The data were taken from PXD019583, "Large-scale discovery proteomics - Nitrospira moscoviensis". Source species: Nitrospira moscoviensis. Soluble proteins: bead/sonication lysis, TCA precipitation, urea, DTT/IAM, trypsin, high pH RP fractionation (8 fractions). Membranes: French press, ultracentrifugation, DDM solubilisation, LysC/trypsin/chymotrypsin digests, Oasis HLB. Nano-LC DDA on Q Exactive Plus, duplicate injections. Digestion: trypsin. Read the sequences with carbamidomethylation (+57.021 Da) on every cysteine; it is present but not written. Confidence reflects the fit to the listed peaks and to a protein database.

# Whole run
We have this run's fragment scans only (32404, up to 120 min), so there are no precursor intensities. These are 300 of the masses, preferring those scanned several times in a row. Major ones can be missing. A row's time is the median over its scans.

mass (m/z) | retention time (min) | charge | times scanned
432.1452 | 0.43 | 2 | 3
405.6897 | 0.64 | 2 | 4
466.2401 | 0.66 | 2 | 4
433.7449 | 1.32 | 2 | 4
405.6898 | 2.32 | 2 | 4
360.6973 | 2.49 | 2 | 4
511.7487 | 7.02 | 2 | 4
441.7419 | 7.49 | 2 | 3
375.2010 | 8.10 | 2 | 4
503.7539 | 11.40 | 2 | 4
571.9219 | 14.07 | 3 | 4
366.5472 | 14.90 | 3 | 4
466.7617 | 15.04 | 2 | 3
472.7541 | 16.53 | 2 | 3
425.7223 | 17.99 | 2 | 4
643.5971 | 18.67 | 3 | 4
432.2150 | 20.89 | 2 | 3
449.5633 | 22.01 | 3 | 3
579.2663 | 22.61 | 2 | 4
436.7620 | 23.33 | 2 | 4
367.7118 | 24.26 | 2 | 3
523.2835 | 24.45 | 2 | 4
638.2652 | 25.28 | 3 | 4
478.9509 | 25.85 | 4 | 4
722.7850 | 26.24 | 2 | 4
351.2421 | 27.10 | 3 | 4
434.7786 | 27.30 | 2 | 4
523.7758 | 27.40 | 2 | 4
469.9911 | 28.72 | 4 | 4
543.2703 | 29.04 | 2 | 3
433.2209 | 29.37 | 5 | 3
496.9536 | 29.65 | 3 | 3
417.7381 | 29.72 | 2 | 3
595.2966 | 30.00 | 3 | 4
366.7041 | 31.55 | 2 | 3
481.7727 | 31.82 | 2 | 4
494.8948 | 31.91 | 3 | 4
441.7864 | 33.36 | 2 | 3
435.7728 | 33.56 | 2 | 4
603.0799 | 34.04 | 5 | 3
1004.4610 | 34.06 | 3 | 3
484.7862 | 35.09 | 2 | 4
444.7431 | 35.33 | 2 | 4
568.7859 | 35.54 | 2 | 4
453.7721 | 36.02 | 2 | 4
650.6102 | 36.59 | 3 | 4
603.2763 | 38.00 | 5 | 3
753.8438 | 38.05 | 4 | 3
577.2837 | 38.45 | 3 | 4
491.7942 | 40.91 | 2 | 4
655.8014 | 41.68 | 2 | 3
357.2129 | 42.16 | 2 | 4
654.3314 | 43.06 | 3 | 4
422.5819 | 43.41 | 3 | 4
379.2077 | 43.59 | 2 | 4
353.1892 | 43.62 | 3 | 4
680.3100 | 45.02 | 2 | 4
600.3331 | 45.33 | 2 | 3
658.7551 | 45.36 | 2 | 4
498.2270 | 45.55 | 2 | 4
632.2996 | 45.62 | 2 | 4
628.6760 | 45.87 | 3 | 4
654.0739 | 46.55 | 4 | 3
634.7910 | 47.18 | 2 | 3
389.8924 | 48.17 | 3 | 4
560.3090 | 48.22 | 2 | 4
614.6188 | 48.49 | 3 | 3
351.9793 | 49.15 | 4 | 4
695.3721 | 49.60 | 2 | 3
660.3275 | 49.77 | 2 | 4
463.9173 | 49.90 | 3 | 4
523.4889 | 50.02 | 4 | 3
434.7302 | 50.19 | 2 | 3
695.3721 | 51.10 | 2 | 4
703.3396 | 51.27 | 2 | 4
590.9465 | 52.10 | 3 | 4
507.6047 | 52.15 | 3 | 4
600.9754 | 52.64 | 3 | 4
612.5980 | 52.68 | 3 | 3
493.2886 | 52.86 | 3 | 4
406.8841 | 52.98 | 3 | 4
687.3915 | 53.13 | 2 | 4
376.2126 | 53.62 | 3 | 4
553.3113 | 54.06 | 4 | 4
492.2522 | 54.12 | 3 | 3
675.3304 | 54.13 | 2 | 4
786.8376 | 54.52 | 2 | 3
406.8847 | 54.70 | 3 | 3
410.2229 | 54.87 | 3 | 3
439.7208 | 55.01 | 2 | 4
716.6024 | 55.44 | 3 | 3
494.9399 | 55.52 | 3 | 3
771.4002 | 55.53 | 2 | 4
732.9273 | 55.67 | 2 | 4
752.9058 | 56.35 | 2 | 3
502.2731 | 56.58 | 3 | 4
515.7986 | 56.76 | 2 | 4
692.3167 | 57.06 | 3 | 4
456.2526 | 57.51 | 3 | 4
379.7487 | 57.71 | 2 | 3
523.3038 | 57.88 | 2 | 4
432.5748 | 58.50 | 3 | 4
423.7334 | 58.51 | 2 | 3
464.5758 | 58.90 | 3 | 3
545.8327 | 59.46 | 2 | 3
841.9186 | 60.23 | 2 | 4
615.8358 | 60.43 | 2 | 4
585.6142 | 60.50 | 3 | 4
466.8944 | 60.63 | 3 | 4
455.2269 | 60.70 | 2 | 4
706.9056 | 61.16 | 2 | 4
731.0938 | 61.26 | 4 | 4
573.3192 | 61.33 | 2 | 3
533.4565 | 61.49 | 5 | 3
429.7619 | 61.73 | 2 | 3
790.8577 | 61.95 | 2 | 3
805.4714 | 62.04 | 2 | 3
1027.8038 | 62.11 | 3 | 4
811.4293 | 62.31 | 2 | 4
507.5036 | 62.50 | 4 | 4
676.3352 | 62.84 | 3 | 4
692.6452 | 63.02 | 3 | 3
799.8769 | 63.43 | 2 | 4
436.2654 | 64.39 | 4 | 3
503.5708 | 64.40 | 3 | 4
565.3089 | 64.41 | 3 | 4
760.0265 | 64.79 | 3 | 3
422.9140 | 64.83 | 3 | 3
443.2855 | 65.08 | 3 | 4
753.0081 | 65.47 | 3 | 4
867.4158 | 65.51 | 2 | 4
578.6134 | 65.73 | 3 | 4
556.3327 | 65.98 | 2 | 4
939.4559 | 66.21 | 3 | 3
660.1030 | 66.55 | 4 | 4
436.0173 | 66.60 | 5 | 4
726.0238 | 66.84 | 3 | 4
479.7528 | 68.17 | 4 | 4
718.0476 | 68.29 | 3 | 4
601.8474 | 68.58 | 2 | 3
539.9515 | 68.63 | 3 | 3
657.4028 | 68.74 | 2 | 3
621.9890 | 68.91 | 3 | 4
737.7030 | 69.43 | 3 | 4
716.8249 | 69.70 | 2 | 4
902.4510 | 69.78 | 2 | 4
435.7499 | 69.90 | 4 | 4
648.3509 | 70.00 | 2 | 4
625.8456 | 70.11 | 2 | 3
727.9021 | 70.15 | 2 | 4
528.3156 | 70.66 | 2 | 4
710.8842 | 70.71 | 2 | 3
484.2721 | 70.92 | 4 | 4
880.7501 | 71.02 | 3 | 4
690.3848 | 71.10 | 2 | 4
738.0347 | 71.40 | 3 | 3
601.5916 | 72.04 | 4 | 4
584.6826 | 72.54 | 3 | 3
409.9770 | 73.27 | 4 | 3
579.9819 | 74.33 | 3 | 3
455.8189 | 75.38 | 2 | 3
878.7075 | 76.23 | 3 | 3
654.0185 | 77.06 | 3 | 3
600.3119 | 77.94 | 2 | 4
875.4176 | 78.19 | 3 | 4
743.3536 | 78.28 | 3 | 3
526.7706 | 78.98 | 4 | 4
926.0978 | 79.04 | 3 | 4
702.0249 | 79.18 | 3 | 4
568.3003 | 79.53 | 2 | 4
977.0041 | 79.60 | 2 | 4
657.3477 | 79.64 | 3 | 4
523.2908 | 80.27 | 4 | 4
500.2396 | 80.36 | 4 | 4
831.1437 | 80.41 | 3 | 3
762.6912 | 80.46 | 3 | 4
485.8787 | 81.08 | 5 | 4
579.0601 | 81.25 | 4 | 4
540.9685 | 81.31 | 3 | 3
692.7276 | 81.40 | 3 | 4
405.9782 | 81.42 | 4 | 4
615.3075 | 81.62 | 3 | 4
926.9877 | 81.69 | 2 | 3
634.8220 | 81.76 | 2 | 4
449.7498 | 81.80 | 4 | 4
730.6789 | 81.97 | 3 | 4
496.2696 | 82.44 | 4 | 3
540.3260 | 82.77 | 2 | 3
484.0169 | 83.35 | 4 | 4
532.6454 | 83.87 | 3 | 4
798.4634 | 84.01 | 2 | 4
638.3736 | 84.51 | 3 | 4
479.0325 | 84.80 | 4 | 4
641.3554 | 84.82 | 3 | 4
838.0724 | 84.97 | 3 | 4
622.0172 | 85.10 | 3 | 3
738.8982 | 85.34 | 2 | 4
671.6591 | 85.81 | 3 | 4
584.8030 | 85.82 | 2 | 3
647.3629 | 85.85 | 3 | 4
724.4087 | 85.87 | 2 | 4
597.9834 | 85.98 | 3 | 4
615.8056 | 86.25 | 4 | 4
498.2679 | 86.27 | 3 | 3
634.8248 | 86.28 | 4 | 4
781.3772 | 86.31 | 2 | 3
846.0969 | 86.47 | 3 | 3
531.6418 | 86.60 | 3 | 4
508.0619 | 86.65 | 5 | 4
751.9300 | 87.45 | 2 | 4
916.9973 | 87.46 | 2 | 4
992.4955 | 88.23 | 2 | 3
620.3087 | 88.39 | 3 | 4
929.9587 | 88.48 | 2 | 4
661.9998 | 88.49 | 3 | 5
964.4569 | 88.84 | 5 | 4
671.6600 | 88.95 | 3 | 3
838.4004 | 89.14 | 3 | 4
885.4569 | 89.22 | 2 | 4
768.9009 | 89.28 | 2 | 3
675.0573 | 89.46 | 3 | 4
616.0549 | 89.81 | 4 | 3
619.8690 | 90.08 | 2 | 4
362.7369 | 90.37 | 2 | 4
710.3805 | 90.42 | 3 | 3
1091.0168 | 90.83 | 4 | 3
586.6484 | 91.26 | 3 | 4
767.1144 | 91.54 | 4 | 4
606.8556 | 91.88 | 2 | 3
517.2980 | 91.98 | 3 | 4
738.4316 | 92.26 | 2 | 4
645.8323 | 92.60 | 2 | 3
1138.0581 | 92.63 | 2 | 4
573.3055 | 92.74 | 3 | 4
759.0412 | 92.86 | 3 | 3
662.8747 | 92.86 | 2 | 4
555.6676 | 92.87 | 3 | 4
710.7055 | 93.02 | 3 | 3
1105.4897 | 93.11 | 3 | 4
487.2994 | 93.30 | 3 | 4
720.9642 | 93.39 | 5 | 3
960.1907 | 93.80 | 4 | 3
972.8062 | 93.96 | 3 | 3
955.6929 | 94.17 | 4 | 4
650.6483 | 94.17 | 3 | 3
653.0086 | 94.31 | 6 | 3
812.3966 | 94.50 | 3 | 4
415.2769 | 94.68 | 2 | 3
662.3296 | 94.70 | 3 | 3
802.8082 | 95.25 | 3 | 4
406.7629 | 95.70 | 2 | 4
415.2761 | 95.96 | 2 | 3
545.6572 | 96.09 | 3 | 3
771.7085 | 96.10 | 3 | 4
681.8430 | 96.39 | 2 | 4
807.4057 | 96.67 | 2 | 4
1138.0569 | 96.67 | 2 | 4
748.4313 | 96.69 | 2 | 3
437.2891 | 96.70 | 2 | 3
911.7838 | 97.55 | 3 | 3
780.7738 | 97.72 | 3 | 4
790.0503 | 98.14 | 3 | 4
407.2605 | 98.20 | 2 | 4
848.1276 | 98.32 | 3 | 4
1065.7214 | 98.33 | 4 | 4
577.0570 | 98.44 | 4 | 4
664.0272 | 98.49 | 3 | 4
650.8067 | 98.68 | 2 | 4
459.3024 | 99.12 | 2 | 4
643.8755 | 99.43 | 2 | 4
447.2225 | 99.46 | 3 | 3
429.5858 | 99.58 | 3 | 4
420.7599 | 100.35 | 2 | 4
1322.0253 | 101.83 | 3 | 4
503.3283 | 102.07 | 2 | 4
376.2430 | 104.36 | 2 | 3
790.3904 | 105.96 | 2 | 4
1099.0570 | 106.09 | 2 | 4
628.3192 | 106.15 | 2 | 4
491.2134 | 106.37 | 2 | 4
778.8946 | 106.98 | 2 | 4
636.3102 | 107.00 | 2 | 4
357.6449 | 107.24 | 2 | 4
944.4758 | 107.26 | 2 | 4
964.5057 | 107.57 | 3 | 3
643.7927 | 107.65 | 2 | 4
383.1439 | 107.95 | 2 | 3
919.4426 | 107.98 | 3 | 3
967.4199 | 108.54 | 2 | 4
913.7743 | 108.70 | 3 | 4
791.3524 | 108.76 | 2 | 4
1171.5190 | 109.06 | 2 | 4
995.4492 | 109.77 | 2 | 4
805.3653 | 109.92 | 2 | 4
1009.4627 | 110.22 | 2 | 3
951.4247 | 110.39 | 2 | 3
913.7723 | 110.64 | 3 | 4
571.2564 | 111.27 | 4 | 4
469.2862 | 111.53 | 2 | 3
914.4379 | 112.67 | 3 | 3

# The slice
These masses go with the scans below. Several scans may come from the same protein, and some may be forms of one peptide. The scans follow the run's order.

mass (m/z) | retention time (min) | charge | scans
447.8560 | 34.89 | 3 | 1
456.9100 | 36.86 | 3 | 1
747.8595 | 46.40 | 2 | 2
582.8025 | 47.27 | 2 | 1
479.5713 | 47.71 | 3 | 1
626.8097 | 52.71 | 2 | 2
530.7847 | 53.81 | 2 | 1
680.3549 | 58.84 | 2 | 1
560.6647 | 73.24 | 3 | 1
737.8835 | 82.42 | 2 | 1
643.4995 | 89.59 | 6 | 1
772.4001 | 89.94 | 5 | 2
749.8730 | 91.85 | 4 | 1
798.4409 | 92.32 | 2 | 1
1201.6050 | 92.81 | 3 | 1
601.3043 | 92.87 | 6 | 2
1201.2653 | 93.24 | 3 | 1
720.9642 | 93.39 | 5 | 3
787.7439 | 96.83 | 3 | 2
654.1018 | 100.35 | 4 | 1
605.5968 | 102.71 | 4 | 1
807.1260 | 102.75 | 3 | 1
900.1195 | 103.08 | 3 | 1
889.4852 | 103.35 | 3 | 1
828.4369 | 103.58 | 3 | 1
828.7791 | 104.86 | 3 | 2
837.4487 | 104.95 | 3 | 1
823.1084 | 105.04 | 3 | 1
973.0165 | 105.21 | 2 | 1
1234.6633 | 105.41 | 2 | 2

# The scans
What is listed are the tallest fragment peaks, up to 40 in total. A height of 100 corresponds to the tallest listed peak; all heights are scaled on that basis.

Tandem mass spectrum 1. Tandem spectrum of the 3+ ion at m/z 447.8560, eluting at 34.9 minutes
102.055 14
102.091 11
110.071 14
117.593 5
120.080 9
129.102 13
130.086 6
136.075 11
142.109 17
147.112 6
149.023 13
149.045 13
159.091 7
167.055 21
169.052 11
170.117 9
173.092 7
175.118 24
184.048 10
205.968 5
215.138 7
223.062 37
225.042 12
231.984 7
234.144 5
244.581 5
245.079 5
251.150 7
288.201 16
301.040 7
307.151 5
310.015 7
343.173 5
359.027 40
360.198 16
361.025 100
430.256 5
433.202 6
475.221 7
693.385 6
Matched peaks: -
Hits: none found

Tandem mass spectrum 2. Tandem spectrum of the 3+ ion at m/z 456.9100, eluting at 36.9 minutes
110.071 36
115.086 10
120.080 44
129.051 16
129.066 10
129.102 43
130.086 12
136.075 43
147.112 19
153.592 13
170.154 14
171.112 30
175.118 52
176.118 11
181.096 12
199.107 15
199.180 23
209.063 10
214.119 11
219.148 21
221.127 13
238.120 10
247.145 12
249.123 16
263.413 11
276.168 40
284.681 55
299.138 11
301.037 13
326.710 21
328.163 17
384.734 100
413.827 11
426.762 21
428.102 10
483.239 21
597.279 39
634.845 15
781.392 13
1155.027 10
Matched peaks: -
Hits: unidentified

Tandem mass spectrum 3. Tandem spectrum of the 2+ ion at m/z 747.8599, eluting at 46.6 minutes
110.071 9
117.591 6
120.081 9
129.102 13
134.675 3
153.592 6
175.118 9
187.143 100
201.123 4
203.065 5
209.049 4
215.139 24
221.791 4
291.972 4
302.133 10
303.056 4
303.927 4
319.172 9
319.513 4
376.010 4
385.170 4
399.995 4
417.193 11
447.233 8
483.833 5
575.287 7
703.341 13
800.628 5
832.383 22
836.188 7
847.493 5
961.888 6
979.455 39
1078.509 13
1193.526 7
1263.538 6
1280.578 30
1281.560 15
Matched peaks:
mz,ion
175.118,y1+ +R
319.172,y3+ +SG
447.233,y4+ +Q
575.287,y5+ +Q
703.341,y6+ +Q
832.383,y7+ +E
979.455,y8+ +F
1078.509,y9+ +V
1193.526,y10+ +D
1280.578,y11+ +S
215.139,b2+ +TI
417.193,b4+ +SD
1263.538,y11-NH3+
187.143,a2+
201.123,internal IS
203.065,internal SD
302.133,internal SDV
120.081,immonium F
Hits: {"TISDVFEQQQSGR": "99%"}

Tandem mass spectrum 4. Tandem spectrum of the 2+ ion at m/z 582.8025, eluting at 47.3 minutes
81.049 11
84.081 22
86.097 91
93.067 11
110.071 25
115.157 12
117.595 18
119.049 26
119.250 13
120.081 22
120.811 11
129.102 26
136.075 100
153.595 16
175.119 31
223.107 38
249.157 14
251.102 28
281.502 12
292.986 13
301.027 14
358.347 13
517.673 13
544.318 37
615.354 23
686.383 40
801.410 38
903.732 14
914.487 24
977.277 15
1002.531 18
Matched peaks:
mz,ion
175.119,y1+ +R
544.318,y6+
615.354,y7+ +A
686.383,y8+ +A
801.410,y9+ +D
251.102,b2+ +YS
223.107,a2+
86.097,immonium L/I
136.075,immonium Y
Hits: {"YSLDAAAAAGVR": "99%"}

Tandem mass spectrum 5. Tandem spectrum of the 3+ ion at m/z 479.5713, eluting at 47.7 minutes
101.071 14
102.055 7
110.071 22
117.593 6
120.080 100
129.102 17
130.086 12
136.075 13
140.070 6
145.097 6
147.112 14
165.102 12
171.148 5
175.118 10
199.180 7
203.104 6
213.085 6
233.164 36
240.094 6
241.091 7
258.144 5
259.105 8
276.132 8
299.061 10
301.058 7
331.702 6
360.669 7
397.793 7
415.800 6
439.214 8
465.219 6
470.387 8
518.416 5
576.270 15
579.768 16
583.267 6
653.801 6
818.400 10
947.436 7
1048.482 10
Matched peaks:
mz,ion
147.112,y1+ +K
439.214,y3+ +YE
576.270,y4+ +H
818.400,y6+ +LE
947.436,y7+ +E
1048.482,y8+ +T
129.102,y1-H2O+
130.086,y1-NH3+
258.144,y2-H2O+
465.219,y7-H2O++
579.768,y9-H2O++
233.164,a2+
276.132,internal FQ
101.071,immonium Q
102.055,immonium E
110.071,immonium H
120.080,immonium F
136.075,immonium Y
Hits: {"LFQTELEHYEK": "99%"}

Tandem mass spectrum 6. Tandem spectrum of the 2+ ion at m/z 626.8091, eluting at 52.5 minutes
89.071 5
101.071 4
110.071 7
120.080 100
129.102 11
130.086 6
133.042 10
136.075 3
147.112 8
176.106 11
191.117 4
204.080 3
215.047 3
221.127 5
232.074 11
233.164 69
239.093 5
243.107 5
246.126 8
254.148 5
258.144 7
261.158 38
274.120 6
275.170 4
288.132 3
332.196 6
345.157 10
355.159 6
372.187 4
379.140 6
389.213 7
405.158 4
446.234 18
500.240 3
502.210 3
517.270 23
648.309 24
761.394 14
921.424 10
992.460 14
Matched peaks:
mz,ion
147.112,y1+ +K
275.170,y2+ +Q
389.213,y3+ +N
446.234,y4+ +G
517.270,y5+ +A
648.309,y6+ +M
761.394,y7+ +L
921.424,y8+ +C
992.460,y9+ +A
261.158,b2+ +LF
332.196,b3+ +A
129.102,y1-H2O+
130.086,y1-NH3+
258.144,y2-NH3+
372.187,y3-NH3+
500.240,y5-NH3+
233.164,a2+
204.080,internal AC-CO
232.074,internal AC
243.107,internal NQ
246.126,internal CL-CO
274.120,internal CL
345.157,internal ACL
379.140,internal FAC
405.158,internal CLM
101.071,immonium Q
120.080,immonium F
133.042,immonium C(cam)
Hits: {"LFACLMAGNQK": "99%"}

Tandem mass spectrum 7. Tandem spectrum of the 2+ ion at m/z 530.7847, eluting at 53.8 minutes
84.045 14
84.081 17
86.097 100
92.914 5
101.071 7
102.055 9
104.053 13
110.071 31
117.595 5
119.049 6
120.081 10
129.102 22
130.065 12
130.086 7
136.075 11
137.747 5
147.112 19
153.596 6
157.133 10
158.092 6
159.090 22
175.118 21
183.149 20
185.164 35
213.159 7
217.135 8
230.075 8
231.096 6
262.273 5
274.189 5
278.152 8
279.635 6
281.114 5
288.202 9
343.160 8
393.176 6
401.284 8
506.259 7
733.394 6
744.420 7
Matched peaks:
mz,ion
147.112,y1+ +K
278.152,y2+ +M
393.176,y3+ +D
506.259,y4+ +I
733.394,y6+ +NI
213.159,b2+ +LV
129.102,y1-H2O+
130.086,y1-NH3+
185.164,a2+
230.075,internal DN
343.160,internal DNI
84.081,immonium K-NH3
86.097,immonium L/I
104.053,immonium M
Hits: {"LVDNIIDMK": "99%"}

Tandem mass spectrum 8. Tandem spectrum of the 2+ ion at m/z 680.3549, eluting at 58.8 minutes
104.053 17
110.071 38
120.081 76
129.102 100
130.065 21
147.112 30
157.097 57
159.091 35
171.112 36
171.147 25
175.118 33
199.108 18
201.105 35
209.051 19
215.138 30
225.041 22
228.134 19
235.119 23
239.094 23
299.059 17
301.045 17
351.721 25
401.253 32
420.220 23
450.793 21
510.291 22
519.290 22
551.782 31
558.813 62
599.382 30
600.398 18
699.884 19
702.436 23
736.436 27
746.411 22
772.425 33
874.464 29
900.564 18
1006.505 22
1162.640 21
Matched peaks:
mz,ion
147.112,y1+ +K
420.220,y3+ +CL
519.290,y4+ +V
746.411,y6+ +NI
874.464,y7+ +Q
551.782,y9++ +PM
157.097,b2+ +GV
129.102,a2+
104.053,immonium M
Hits: {"GVTPMQNIVCLK": "99%"}

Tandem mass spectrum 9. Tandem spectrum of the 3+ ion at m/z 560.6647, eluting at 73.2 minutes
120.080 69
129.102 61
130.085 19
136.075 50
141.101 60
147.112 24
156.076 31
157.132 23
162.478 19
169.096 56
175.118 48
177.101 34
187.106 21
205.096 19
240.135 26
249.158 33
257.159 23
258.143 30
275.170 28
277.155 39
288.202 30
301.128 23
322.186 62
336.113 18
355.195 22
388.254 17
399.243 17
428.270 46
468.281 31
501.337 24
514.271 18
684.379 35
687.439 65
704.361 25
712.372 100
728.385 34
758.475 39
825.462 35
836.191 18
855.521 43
Matched peaks: -
Hits: unassigned

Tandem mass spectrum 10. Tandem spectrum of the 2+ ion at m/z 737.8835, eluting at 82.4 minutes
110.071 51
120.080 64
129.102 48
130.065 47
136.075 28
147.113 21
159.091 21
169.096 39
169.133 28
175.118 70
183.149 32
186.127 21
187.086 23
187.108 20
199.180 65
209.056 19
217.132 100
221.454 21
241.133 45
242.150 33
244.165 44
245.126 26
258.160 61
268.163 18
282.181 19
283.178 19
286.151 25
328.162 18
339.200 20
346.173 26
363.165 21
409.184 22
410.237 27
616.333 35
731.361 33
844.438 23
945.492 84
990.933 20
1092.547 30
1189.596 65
Matched peaks:
mz,ion
175.118,y1+ +R
616.333,y5+
731.361,y6+ +D
844.438,y7+ +I
945.492,y8+ +T
1092.547,y9+ +F
1189.596,y10+ +P
286.151,b2+ +WV
258.160,a2+
328.162,internal PFT-H2O
346.173,internal PFT
120.080,immonium F
159.091,immonium W
Hits: {"WVPFTIDEQALR": "99%"}

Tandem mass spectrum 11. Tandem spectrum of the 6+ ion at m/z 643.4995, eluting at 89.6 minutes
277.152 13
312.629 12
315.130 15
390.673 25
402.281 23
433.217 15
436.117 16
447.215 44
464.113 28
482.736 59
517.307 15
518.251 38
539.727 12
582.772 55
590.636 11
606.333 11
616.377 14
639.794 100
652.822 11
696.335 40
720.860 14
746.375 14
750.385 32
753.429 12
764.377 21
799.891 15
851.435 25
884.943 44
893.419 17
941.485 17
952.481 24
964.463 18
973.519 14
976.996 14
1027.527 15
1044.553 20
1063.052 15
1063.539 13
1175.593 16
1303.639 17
Matched peaks:
mz,ion
402.281,y3+ +KVR
517.307,y4+ +D
616.377,y5+ +V
753.429,y6+ +H
973.519,y8+ +GY
1044.553,y9+ +A
1175.593,y10+ +M
1303.639,y11+ +Q
720.860,y12++ +H
764.377,y13++ +S
799.891,y14++ +A
884.943,y16++ +GL
941.485,y17++ +L
976.996,y18++ +A
1027.527,y19++ +T
1063.052,y20++ +A
312.629,b5++
390.673,b7++ +VG
893.419,b8+ +L
447.215,b8++
964.463,b9+ +A
482.736,b9++
518.251,b10++ +A
582.772,b11++ +E
639.794,b12++ +N
696.335,b13++ +L
952.481,b18++
315.130,internal AEN
Hits: {"HAYHDVGLAAENLVLQATALGLASHQMAGYHVDKVR": "99%"}

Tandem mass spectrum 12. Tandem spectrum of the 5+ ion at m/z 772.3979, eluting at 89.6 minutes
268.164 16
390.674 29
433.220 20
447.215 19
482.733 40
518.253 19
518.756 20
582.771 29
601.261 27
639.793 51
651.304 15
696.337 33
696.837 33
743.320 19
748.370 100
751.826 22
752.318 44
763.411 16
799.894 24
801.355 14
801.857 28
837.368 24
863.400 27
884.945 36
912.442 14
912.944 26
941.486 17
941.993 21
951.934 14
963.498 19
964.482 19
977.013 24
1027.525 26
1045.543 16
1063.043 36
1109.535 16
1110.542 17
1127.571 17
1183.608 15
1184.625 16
Matched peaks:
mz,ion
799.894,y14++
884.945,y16++ +GL
941.486,y17++ +L
977.013,y18++ +A
1027.525,y19++ +T
1063.043,y20++ +A
1183.608,y22++ +LQ
390.674,b7++
447.215,b8++ +L
482.733,b9++ +A
518.253,b10++ +A
582.771,b11++ +E
639.793,b12++ +N
696.337,b13++ +L
518.756,b10++ iso1
696.837,b13++ iso1
941.993,y17++ iso1
Hits: {"HAYHDVGLAAENLVLQATALGLASHQMAGYHVDKVR picked at isotope +2": "85%", "none of these": "15%"}

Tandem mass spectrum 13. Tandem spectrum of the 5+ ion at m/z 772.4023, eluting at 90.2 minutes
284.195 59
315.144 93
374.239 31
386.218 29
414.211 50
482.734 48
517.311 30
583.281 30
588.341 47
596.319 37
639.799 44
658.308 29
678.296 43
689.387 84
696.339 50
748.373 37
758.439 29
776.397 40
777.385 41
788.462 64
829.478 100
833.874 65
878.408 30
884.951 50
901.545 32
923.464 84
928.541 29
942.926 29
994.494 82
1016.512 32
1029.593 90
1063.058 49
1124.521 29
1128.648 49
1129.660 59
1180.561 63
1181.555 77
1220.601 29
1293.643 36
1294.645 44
Matched peaks:
mz,ion
517.311,y4+
884.951,y16++
1063.058,y20++
482.734,b9++
639.799,b12++ +AEN
696.339,b13++ +L
Hits: {"HAYHDVGLAAENLVLQATALGLASHQMAGYHVDKVR picked at isotope +2": "60%", "none of these": "40%"}

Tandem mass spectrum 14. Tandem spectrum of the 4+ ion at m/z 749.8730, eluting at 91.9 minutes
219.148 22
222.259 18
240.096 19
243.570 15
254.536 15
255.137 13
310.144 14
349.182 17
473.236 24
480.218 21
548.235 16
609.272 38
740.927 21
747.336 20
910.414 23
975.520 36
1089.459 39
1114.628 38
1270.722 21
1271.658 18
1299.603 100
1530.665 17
Matched peaks:
mz,ion
349.182,y3+ +SSR
480.218,y4+ +M
609.272,y5+ +E
1089.459,y9+
1299.603,y11+ +PI
747.336,y13++ +GH
975.520,b8+
910.414,y16-NH3++
219.148,a2+
473.236,internal PVFE
Hits: {"VFKPVFEQLAQQSGHPIGFFEEMSSR picked at isotope +1": "90%"}

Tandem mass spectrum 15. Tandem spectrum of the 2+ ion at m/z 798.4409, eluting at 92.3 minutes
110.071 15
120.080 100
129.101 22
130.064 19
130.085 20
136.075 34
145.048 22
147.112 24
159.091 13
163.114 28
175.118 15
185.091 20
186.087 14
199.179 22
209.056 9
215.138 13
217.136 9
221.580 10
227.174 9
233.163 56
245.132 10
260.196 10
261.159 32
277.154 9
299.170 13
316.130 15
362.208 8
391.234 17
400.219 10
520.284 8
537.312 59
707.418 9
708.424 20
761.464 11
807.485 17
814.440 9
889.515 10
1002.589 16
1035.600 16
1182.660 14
Matched peaks:
mz,ion
147.112,y1+ +K
260.196,y2+ +I
391.234,y3+ +M
761.464,y7+
889.515,y8+ +Q
1002.589,y9+ +L
261.159,b2+ +FL
362.208,b3+ +T
129.101,y1-H2O+
130.085,y1-NH3+
233.163,a2+
299.170,internal LQG
400.219,internal LQGT
120.080,immonium F
Hits: {"FLTTMLQGTIVMIK": "90%"}

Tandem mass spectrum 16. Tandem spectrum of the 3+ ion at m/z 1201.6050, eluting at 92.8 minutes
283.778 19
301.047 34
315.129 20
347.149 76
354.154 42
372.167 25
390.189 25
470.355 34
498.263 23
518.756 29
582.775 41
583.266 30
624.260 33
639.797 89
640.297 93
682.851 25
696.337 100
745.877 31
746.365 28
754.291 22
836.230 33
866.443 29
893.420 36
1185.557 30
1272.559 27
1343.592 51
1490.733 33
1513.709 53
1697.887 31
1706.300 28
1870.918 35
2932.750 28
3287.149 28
Matched peaks:
mz,ion
498.263,y4+
1185.557,y10+
1272.559,y11+ +S
1343.592,y12+ +A
1513.709,y14+ +GL
372.167,b3+ +HAY
624.260,b5+ +HD
893.420,b8+ +VGL
582.775,b11++ +AAE
639.797,b12++ +N
696.337,b13++ +L
1490.733,b14+ +V
745.877,b14++
866.443,b16++ +LQ
354.154,b3-H2O+
315.129,internal AEN
640.297,b12++ iso1
Hits: {"HAYHDVGLAAENLVLQATALGLASHQMAGYHVDK picked at isotope +2": "90%"}

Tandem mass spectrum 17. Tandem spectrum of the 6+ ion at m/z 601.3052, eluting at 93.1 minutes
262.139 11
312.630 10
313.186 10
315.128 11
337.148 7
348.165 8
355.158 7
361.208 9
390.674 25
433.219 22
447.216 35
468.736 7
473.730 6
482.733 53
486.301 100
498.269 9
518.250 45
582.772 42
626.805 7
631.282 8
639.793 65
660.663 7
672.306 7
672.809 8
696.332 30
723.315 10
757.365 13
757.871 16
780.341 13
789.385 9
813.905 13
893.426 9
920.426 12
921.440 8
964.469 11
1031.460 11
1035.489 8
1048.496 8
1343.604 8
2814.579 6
Matched peaks:
mz,ion
262.139,y2+ +DK
361.208,y3+ +V
498.269,y4+ +H
789.385,y7+ +AGY
920.426,y8+ +M
1048.496,y9+ +Q
1343.604,y12+ +ASH
672.306,y12++
757.365,y14++ +GL
813.905,y15++ +L
312.630,b5++
723.315,b6+ +V
780.341,b7+ +G
390.674,b7++
893.426,b8+ +L
447.216,b8++
964.469,b9+ +A
482.733,b9++
1035.489,b10+ +A
518.250,b10++
582.772,b11++ +E
639.793,b12++ +N
696.332,b13++ +L
1031.460,y9-NH3+
473.730,b9-H2O++
631.282,b12-NH3++
313.186,internal LQA
315.128,internal AEN
672.809,y12++ iso1
757.871,y14++ iso1
Hits: {"HAYHDVGLAAENLVLQATALGLASHQMAGYHVDK picked at isotope +2": "98%"}

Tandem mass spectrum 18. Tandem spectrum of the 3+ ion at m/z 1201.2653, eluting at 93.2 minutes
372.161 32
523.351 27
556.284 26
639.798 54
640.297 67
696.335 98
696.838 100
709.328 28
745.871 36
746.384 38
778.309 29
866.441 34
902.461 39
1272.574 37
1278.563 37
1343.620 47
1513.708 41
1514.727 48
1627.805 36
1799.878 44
Matched peaks:
mz,ion
1272.574,y11+
1343.620,y12+ +A
1513.708,y14+ +GL
372.161,b3+ +HAY
1278.563,b12+
639.798,b12++
696.335,b13++ +L
745.871,b14++ +V
866.441,b16++ +LQ
640.297,b12++ iso1
696.838,b13++ iso1
Hits: {"HAYHDVGLAAENLVLQATALGLASHQMAGYHVDK picked at isotope +1": "60%", "none of these": "40%"}

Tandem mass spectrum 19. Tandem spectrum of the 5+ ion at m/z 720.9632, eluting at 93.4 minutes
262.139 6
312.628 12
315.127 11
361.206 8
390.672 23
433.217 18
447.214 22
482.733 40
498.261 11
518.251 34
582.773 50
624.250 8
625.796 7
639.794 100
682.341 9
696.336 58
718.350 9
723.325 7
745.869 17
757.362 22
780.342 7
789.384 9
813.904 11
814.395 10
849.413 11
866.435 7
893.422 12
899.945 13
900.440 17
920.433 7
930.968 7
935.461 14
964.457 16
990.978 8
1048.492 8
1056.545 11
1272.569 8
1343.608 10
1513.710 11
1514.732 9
Against scan 11, this peptide measures about 255.17 Da lighter. Shared peaks include scan 11's b8+, b8++, b9+, b9++, b10++, b11++, b12++ and b13++. Moved by the same mass: that scan's y4+ to 262.139 (y2+ here), y5+ to 361.206 (y3+ here), y6+ to 498.261 (y4+ here), y8+ to 718.350 (y6+ here), y9+ to 789.384 (y7+ here).
Matched peaks:
mz,ion
262.139,y2+ +DK
361.206,y3+ +V
498.261,y4+ +H
718.350,y6+ +GY
789.384,y7+ +A
920.433,y8+ +M
1048.492,y9+ +Q
1272.569,y11+ +SH
1343.608,y12+ +A
1513.710,y14+ +GL
757.362,y14++
813.904,y15++ +L
899.945,y17++ +TA
935.461,y18++ +A
624.250,b5+
312.628,b5++
780.342,b7+ +VG
390.672,b7++
893.422,b8+ +L
447.214,b8++
964.457,b9+ +A
482.733,b9++
518.251,b10++ +A
582.773,b11++ +E
639.794,b12++ +N
696.336,b13++ +L
745.869,b14++ +V
866.435,b16++ +LQ
990.978,y19-NH3++
315.127,internal AEN
900.440,y17++ iso1
Hits: {"HAYHDVGLAAENLVLQATALGLASHQMAGYHVDK": "99%"}

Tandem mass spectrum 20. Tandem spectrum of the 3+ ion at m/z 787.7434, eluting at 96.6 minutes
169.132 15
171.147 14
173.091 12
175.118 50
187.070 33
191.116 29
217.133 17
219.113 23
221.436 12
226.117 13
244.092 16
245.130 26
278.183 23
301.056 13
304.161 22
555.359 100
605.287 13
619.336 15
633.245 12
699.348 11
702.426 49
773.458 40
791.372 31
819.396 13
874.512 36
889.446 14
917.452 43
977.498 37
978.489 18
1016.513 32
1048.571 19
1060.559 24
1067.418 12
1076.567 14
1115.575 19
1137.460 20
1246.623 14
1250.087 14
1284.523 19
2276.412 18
Matched peaks:
mz,ion
175.118,y1+ +R
555.359,y5+
278.183,y5++
702.426,y6+ +F
773.458,y7+ +A
874.512,y8+ +T
1060.559,y10+ +GE
1246.623,y12+ +GE
219.113,b2+ +AF
917.452,b8+
1016.513,b9+ +V
1115.575,b10+ +V
191.116,a2+
173.091,internal TA
187.070,internal GE
217.133,internal FP-CO
244.092,internal GEG
245.130,internal FP
Hits: {"AFSFIDHVVVGEGETAFPALVR": "90%"}

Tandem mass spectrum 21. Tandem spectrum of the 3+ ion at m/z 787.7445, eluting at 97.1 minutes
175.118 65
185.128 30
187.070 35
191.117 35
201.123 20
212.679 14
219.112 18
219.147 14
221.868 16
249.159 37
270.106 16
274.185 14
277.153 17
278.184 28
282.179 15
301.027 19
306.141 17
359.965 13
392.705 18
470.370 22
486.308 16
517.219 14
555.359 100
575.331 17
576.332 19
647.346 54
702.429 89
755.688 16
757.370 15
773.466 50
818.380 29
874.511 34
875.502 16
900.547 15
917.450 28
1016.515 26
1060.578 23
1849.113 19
The same precursor as scan 20 and at about the same time. Shared peaks include scan 20's b9+, y1+, y5+, y5++, y6+, y7+, y8+ and y10+.
Matched peaks:
mz,ion
175.118,y1+ +R
274.185,y2+ +V
555.359,y5+ +PAL
278.184,y5++
702.429,y6+ +F
773.466,y7+ +A
874.511,y8+ +T
1060.578,y10+ +GE
219.112,b2+ +AF
306.141,b3+ +S
818.380,b7+
917.450,b8+ +V
1016.515,b9+ +V
191.117,a2+
185.128,internal AL
187.070,internal GE
282.179,internal PAL
Hits: {"AFSFIDHVVVGEGETAFPALVR": "99%"}

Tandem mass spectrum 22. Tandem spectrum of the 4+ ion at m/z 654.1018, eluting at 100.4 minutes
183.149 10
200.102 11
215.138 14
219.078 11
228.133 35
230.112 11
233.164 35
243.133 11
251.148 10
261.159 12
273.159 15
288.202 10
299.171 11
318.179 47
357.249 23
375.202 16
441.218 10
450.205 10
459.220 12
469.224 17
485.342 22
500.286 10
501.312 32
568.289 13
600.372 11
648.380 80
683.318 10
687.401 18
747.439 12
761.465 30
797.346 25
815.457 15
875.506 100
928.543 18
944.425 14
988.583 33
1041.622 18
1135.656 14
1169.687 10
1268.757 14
Matched peaks:
mz,ion
357.249,y3+ +PLK
485.342,y4+ +K
600.372,y5+ +D
687.401,y6+ +S
815.457,y7+ +Q
928.543,y8+ +L
1041.622,y9+ +L
1169.687,y10+ +Q
1268.757,y11+ +V
219.078,b2+ +SM
469.224,b4+ +LH
568.289,b5+ +V
683.318,b6+ +D
797.346,b7+ +N
944.425,b8+ +F
299.171,internal QAV
459.220,internal QSDK
Hits: {"SMLHVDNFTQAVVQLLQSDKPLK picked at isotope +2": "99%"}

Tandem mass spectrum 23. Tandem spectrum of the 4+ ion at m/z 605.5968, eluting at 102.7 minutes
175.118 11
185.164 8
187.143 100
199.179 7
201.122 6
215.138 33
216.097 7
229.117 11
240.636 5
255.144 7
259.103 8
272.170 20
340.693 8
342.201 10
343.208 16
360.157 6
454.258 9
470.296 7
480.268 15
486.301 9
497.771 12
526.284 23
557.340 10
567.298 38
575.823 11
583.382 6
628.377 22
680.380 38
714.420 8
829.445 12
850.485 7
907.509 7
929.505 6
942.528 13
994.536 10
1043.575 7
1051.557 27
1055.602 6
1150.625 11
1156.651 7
Matched peaks:
mz,ion
175.118,y1+ +R
272.170,y2+ +P
343.208,y3+ +A
480.268,y4+ +H
240.636,y4++
567.298,y5+ +S
680.380,y6+ +L
340.693,y6++
850.485,y8+ +GI
907.509,y9+ +G
454.258,y9++
994.536,y10+ +S
497.771,y10++
1051.557,y11+ +G
526.284,y11++
1150.625,y12+ +V
575.823,y12++
215.138,b2+ +TL
1043.575,b9+
1156.651,b10+ +L
255.144,y2-NH3+
187.143,a2+
201.122,internal LS
229.117,internal ID
259.103,internal GSGG
342.201,internal LID
360.157,internal IDM
470.296,internal LKLD
Hits: {"TLIDMLKLDLIVGSGGILSHAPR": "99%"}

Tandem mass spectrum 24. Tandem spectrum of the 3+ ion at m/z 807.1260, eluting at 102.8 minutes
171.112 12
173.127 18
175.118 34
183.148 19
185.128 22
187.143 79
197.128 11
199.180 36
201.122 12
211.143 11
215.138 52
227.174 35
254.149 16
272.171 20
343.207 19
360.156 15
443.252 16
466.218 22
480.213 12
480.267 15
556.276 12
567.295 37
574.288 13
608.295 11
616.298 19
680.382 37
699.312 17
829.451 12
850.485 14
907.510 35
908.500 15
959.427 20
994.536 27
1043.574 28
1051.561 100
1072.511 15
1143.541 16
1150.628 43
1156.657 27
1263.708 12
Same neutral mass as scan 23, at another charge and at about the same time. Recurring here: that scan's y4+, y5+, y6+, y8+, y9+, y10+, y11+ and y12+.
Matched peaks:
mz,ion
175.118,y1+ +R
272.171,y2+ +P
343.207,y3+ +A
480.267,y4+ +H
567.295,y5+ +S
680.382,y6+ +L
850.485,y8+ +GI
907.510,y9+ +G
994.536,y10+ +S
1051.561,y11+ +G
1150.628,y12+ +V
1263.708,y13+ +I
215.138,b2+ +TL
443.252,b4+ +ID
574.288,b5+ +M
1043.574,b9+
1156.657,b10+ +L
197.128,b2-H2O+
556.276,b5-H2O+
187.143,a2+
171.112,internal GI
173.127,internal LS-CO
199.180,internal LI-CO
201.122,internal LS
227.174,internal LI
360.156,internal IDM
Hits: {"TLIDMLKLDLIVGSGGILSHAPR": "99%"}

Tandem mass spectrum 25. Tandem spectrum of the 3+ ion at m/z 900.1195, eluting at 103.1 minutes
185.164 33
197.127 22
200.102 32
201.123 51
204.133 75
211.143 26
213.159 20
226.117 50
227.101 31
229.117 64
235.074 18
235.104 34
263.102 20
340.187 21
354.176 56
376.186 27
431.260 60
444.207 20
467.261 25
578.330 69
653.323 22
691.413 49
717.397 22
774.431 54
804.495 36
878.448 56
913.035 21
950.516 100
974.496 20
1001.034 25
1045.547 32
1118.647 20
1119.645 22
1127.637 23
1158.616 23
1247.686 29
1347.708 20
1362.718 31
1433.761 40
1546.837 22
Matched peaks:
mz,ion
204.133,y2+ +GK
431.260,y5+ +GGI
578.330,y6+ +F
691.413,y7+ +I
804.495,y8+ +I
1118.647,y11+ +GEK
1247.686,y12+ +E
1362.718,y13+ +D
1433.761,y14+ +A
717.397,y14++
1546.837,y15+ +L
950.516,y18++ +PQQ
1001.034,y19++ +T
229.117,b2+ +LD
376.186,b3+ +F
201.123,a2+
878.448,prec-CH4SO+++
226.117,internal PQ
235.074,internal SM[Oxidation]
263.102,internal DF
354.176,internal PQQ
444.207,internal EGEK
467.261,internal PQQL
653.323,internal PQQLAD
1119.645,y11+ iso1
Hits: {"LDFSSM[Oxidation]TPQQLADEGEKIIFGGIGK picked at isotope +1": "90%"}

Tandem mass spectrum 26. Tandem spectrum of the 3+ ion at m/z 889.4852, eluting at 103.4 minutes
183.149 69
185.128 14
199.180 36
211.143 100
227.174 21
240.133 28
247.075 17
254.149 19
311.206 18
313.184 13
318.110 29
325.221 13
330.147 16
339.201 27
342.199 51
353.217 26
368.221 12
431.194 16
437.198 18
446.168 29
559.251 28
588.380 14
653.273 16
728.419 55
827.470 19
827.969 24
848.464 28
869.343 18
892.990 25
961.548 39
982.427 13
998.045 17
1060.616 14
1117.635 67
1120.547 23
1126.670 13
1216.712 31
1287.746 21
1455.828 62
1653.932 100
Matched peaks:
mz,ion
588.380,y5+
848.464,y7+ +ME
961.548,y8+ +I
1060.616,y9+ +V
1117.635,y10+ +G
1216.712,y11+ +V
1287.746,y12+ +A
1455.828,y14+ +PA
728.419,y14++
1653.932,y16+ +PT
827.470,y16++
892.990,y17++ +M
227.174,b2+ +LI
342.199,b3+ +D
199.180,a2+
183.149,internal PI-CO
185.128,internal IA
211.143,internal PI
240.133,internal PAA
247.075,internal DM
318.110,internal DMA
330.147,internal MPT
339.201,internal GAPI
431.194,internal IDMA
827.969,y16++ iso1
Hits: {"LIDMAGAPIMPTPAAVGVIMETIAKR": "99%"}
Likely interfering peptide: GIGSLFVTNDREIIGILTDTDMMR [z=3] - y3+ 437.198, y5+ 653.273, y7+ 869.343, y8+ 982.427

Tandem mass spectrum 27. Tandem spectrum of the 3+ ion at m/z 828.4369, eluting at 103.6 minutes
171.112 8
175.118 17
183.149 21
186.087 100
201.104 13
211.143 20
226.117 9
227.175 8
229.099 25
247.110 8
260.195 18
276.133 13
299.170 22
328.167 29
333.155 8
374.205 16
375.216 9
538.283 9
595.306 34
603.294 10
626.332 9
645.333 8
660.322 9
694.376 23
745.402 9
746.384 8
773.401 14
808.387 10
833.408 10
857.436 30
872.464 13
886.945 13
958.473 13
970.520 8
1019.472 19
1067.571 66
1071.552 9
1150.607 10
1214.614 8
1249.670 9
Matched peaks:
mz,ion
260.195,y2+ +LK
375.216,y3+ +D
538.283,y4+ +Y
595.306,y5+ +G
694.376,y6+ +V
857.436,y7+ +Y
970.520,y8+ +L
1067.571,y9+ +P
1214.614,y10+ +M[Oxidation]
186.087,b2+ +AN
299.170,b3+ +L
626.332,b6+ +PMV
773.401,b7+ +F
958.473,b9+ +QG
1071.552,b10+ +L
1150.607,y10-CH4SO+
1249.670,y11-CH4SO+
745.402,a7+
171.112,internal GL
183.149,internal LP-CO
201.104,internal PM-CO
211.143,internal LP
229.099,internal PM
247.110,internal VM[Oxidation]
276.133,internal FQ
328.167,internal PMV
333.155,internal FQG
374.205,internal PLY
603.294,internal PMVFQ
Hits: {"ANLPMVFQGLVVM[Oxidation]PLYVGYDLK": "99%"}

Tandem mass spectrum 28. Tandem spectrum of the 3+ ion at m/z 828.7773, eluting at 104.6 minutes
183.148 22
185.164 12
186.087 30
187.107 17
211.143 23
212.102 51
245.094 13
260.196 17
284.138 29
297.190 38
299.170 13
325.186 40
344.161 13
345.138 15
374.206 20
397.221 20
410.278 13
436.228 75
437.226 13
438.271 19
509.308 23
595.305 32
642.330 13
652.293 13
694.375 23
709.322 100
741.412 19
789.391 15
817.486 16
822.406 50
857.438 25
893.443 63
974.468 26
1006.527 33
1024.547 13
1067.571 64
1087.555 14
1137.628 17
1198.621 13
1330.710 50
Matched peaks:
mz,ion
260.196,y2+ +LK
595.305,y5+ +GYD
694.375,y6+ +V
857.438,y7+ +Y
1067.571,y9+ +PL
1198.621,y10+ +M
186.087,b2+ +AN
299.170,b3+ +L
642.330,b6+ +PM[Oxidation]V
789.391,b7+ +F
974.468,b9+ +QG
1087.555,b10+ +L
325.186,internal NLP
344.161,internal PM[Oxidation]V
374.206,internal PLY
Hits: {"ANLPM[Oxidation]VFQGLVVMPLYVGYDLK picked at isotope +1": "90%"}

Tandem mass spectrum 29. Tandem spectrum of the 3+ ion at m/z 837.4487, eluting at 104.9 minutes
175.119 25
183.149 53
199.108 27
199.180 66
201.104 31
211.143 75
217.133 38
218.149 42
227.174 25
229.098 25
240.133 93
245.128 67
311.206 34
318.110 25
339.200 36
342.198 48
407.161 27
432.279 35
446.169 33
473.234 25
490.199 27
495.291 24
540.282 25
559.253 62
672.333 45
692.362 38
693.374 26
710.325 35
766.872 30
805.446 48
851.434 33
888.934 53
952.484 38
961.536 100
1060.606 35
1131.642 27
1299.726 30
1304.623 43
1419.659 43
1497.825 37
Against scan 26, the neutral mass is about 156.11 Da lighter. Shared peaks include that scan's b2+ and b3+. Moved by the same mass: scan 26's y5+ to 432.279 (y4+ here), y7+ to 692.362 (y6+ here), y8+ to 805.446 (y7+ here), y10+ to 961.536 (y9+ here), y11+ to 1060.606 (y10+ here).
Matched peaks:
mz,ion
218.149,y2+ +AK
432.279,y4+ +TI
692.362,y6+ +ME
805.446,y7+ +I
961.536,y9+ +GV
1060.606,y10+ +V
1131.642,y11+ +A
1299.726,y13+ +PA
1497.825,y15+ +PT
227.174,b2+ +LI
342.198,b3+ +D
672.333,b7+
199.180,a2+
240.133,internal PAA
318.110,internal DMA
339.200,internal GAPI
495.291,internal PAAVGV
540.282,internal PIMPT
Hits: {"LIDMAGAPIMPTPAAVGVIMETIAK": "99%"}

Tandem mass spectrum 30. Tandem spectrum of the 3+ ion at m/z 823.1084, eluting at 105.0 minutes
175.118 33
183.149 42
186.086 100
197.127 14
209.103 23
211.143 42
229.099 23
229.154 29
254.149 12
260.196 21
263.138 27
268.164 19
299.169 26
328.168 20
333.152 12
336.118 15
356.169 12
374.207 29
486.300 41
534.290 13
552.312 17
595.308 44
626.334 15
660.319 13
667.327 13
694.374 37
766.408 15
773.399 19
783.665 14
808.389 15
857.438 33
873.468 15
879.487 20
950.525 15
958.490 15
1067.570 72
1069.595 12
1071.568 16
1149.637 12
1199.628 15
Compared with scan 27, this peptide measures about 15.99 Da lighter. Recurring here: that scan's b6+, b7+, b10+, y2+, y5+, y6+, y7+ and y9+.
Matched peaks:
mz,ion
260.196,y2+ +LK
595.308,y5+ +GYD
694.374,y6+ +V
857.438,y7+ +Y
1067.570,y9+ +PL
534.290,y9++
186.086,b2+ +AN
299.169,b3+ +L
626.334,b6+ +PMV
773.399,b7+ +F
1071.568,b10+ +QGL
183.149,internal LP-CO
211.143,internal LP
229.099,internal PM
263.138,internal YV
328.168,internal PMV
333.152,internal FQG
336.118,internal GYD
374.207,internal PLY
660.319,internal PMVFQG
Hits: {"ANLPMVFQGLVVMPLYVGYDLK": "99%"}

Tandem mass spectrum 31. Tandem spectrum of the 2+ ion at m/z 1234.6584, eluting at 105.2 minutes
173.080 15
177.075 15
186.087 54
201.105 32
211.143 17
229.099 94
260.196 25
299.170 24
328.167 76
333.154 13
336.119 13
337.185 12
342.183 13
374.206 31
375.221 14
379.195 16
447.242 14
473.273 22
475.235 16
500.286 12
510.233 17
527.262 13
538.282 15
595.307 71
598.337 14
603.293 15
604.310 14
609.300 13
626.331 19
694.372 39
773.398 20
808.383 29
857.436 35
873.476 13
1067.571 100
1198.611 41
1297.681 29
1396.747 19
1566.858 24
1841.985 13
Matched peaks:
mz,ion
260.196,y2+ +LK
375.221,y3+ +D
538.282,y4+ +Y
595.307,y5+ +G
694.372,y6+ +V
857.436,y7+ +Y
1067.571,y9+ +PL
1198.611,y10+ +M
1297.681,y11+ +V
1396.747,y12+ +V
1566.858,y14+ +GL
1841.985,y16+ +FQ
186.087,b2+ +AN
299.170,b3+ +L
527.262,b5+ +PM
626.331,b6+ +V
773.398,b7+ +F
379.195,b4-NH3+
510.233,b5-NH3+
609.300,b6-NH3+
598.337,a6+
201.105,internal PM-CO
211.143,internal LP
229.099,internal PM
328.167,internal PMV
333.154,internal FQG
336.119,internal GYD
342.183,internal LPM
374.206,internal PLY
473.273,internal PLYV
475.235,internal PMVF
603.293,internal PMVFQ
Hits: {"ANLPMVFQGLVVMPLYVGYDLK picked at isotope +1": "99%"}

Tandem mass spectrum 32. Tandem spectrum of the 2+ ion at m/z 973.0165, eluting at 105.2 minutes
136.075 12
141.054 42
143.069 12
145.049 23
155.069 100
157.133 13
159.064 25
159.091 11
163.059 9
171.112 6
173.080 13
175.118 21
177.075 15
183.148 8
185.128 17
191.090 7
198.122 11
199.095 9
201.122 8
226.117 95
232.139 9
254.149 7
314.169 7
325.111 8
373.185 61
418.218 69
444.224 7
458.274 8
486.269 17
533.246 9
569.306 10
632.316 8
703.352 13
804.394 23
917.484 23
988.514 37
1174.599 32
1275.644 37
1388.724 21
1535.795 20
Matched peaks:
mz,ion
175.118,y1+ +R
232.139,y2+ +G
418.218,y3+ +W
533.246,y4+ +D
632.316,y5+ +V
703.352,y6+ +A
804.394,y7+ +T
917.484,y8+ +L
988.514,y9+ +A
1174.599,y10+ +W
1275.644,y11+ +T
1388.724,y12+ +L
1535.795,y13+ +F
185.128,b2+ +IA
157.133,a2+
171.112,internal AV
198.122,internal PQ-CO
226.117,internal PQ
373.185,internal PQF
444.224,internal APQF
486.269,internal PQFL
159.091,immonium W
Hits: {"IAPQFLTWALTAVDWGR": "99%"}

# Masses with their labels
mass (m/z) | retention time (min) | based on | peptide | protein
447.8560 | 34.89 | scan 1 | not assigned | -
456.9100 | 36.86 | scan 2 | not assigned | -
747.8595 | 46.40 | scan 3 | TISDVFEQQQSGR | Methylaspartate mutase (A0A0K2GFF6)
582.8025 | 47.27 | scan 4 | YSLDAAAAAGVR | Putative NAD-dependent epimerase/dehydratase (A0A0K2GFZ6)
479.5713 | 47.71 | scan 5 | LFQTELEHYEK | prcB
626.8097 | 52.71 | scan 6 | LFACLMAGNQK | Nitroreductase (A0A0K2G684)
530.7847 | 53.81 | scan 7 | LVDNIIDMK | Putative Radical SAM protein (A0A0K2G7C2)
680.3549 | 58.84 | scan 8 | GVTPMQNIVCLK | Putative Radical SAM protein (A0A0K2G7C2)
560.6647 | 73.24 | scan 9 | not assigned | -
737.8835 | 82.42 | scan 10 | WVPFTIDEQALR | Methylaspartate mutase (A0A0K2GFF6)
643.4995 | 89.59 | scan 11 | HAYHDVGLAAENLVLQATALGLASHQMAGYHVDKVR | Nitroreductase (A0A0K2G684)
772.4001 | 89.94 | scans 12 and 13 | HAYHDVGLAAENLVLQATALGLASHQMAGYHVDKVR picked at isotope +2 | Nitroreductase (A0A0K2G684)
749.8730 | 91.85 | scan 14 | VFKPVFEQLAQQSGHPIGFFEEMSSR picked at isotope +1 | Putative Radical SAM protein (A0A0K2G7C2)
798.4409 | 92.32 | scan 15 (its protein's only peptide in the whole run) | FLTTMLQGTIVMIK | Putative tetR-family transcriptional regulator (A0A0K2G7C7) (rests on one peptide)
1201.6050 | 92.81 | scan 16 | HAYHDVGLAAENLVLQATALGLASHQMAGYHVDK picked at isotope +2 | Nitroreductase (A0A0K2G684)
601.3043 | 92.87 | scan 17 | HAYHDVGLAAENLVLQATALGLASHQMAGYHVDK picked at isotope +2 | Nitroreductase (A0A0K2G684)
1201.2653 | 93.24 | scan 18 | HAYHDVGLAAENLVLQATALGLASHQMAGYHVDK picked at isotope +1 (uncertain) | Nitroreductase (A0A0K2G684), if the peptide is right
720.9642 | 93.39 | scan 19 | HAYHDVGLAAENLVLQATALGLASHQMAGYHVDK | Nitroreductase (A0A0K2G684)
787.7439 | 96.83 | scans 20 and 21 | AFSFIDHVVVGEGETAFPALVR | Putative Radical SAM protein (A0A0K2G7C2)
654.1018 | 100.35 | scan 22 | SMLHVDNFTQAVVQLLQSDKPLK picked at isotope +2 | Putative NAD-dependent epimerase/dehydratase (A0A0K2GFZ6)
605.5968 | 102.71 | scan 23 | TLIDMLKLDLIVGSGGILSHAPR | Methylaspartate mutase (A0A0K2GFF6)
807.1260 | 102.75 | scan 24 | TLIDMLKLDLIVGSGGILSHAPR | Methylaspartate mutase (A0A0K2GFF6)
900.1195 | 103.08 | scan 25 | LDFSSM[Oxidation]TPQQLADEGEKIIFGGIGK picked at isotope +1 | Putative dihem cytochrome c (A0A0K2GGR8)
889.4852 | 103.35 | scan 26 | LIDMAGAPIMPTPAAVGVIMETIAKR | Methylaspartate mutase (A0A0K2GFF6)
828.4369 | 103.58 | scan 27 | ANLPMVFQGLVVM[Oxidation]PLYVGYDLK | prcB
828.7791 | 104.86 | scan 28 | ANLPM[Oxidation]VFQGLVVMPLYVGYDLK picked at isotope +1 | prcB
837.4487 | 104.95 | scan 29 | LIDMAGAPIMPTPAAVGVIMETIAK | Methylaspartate mutase (A0A0K2GFF6)
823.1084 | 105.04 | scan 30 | ANLPMVFQGLVVMPLYVGYDLK | prcB
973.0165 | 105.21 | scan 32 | IAPQFLTWALTAVDWGR | Putative Radical SAM protein (A0A0K2G7C2)
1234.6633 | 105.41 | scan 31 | ANLPMVFQGLVVMPLYVGYDLK picked at isotope +1 | prcB

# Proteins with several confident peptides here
- Scans 3, 10, 23, 24, 26 and 29: 5 peptides of Methylaspartate mutase (NITMOv2_3302, A0A0K2GFF6). These scans cover residues 266-291, 345-356 and 409-444 of its 615 residues.
- Scans 4 and 22: 2 peptides of Putative NAD-dependent epimerase/dehydratase (NITMOv2_3486, A0A0K2GFZ6). These scans cover residues 98-109 and 202-224 of its 335 residues.
- Scans 5, 27, 28, 30 and 31: 2 peptides of Proteasome subunit beta (prcB, A0A0K2GG69). These scans cover residues 112-122 and 143-164 of its 275 residues.
- Scans 6, 11, 12, 16, 17 and 19: 3 peptides of Nitroreductase (NITMOv2_0027, A0A0K2G684). These scans cover residues 69-79 and 104-139 of its 197 residues. Scans 13 and 18 may belong here too.
- Scans 7, 8, 14, 20, 21 and 32: 5 peptides of Putative Radical SAM protein (NITMOv2_0038, A0A0K2G7C2). These scans cover residues 88-130, 180-201, 318-326 and 386-397 of its 618 residues.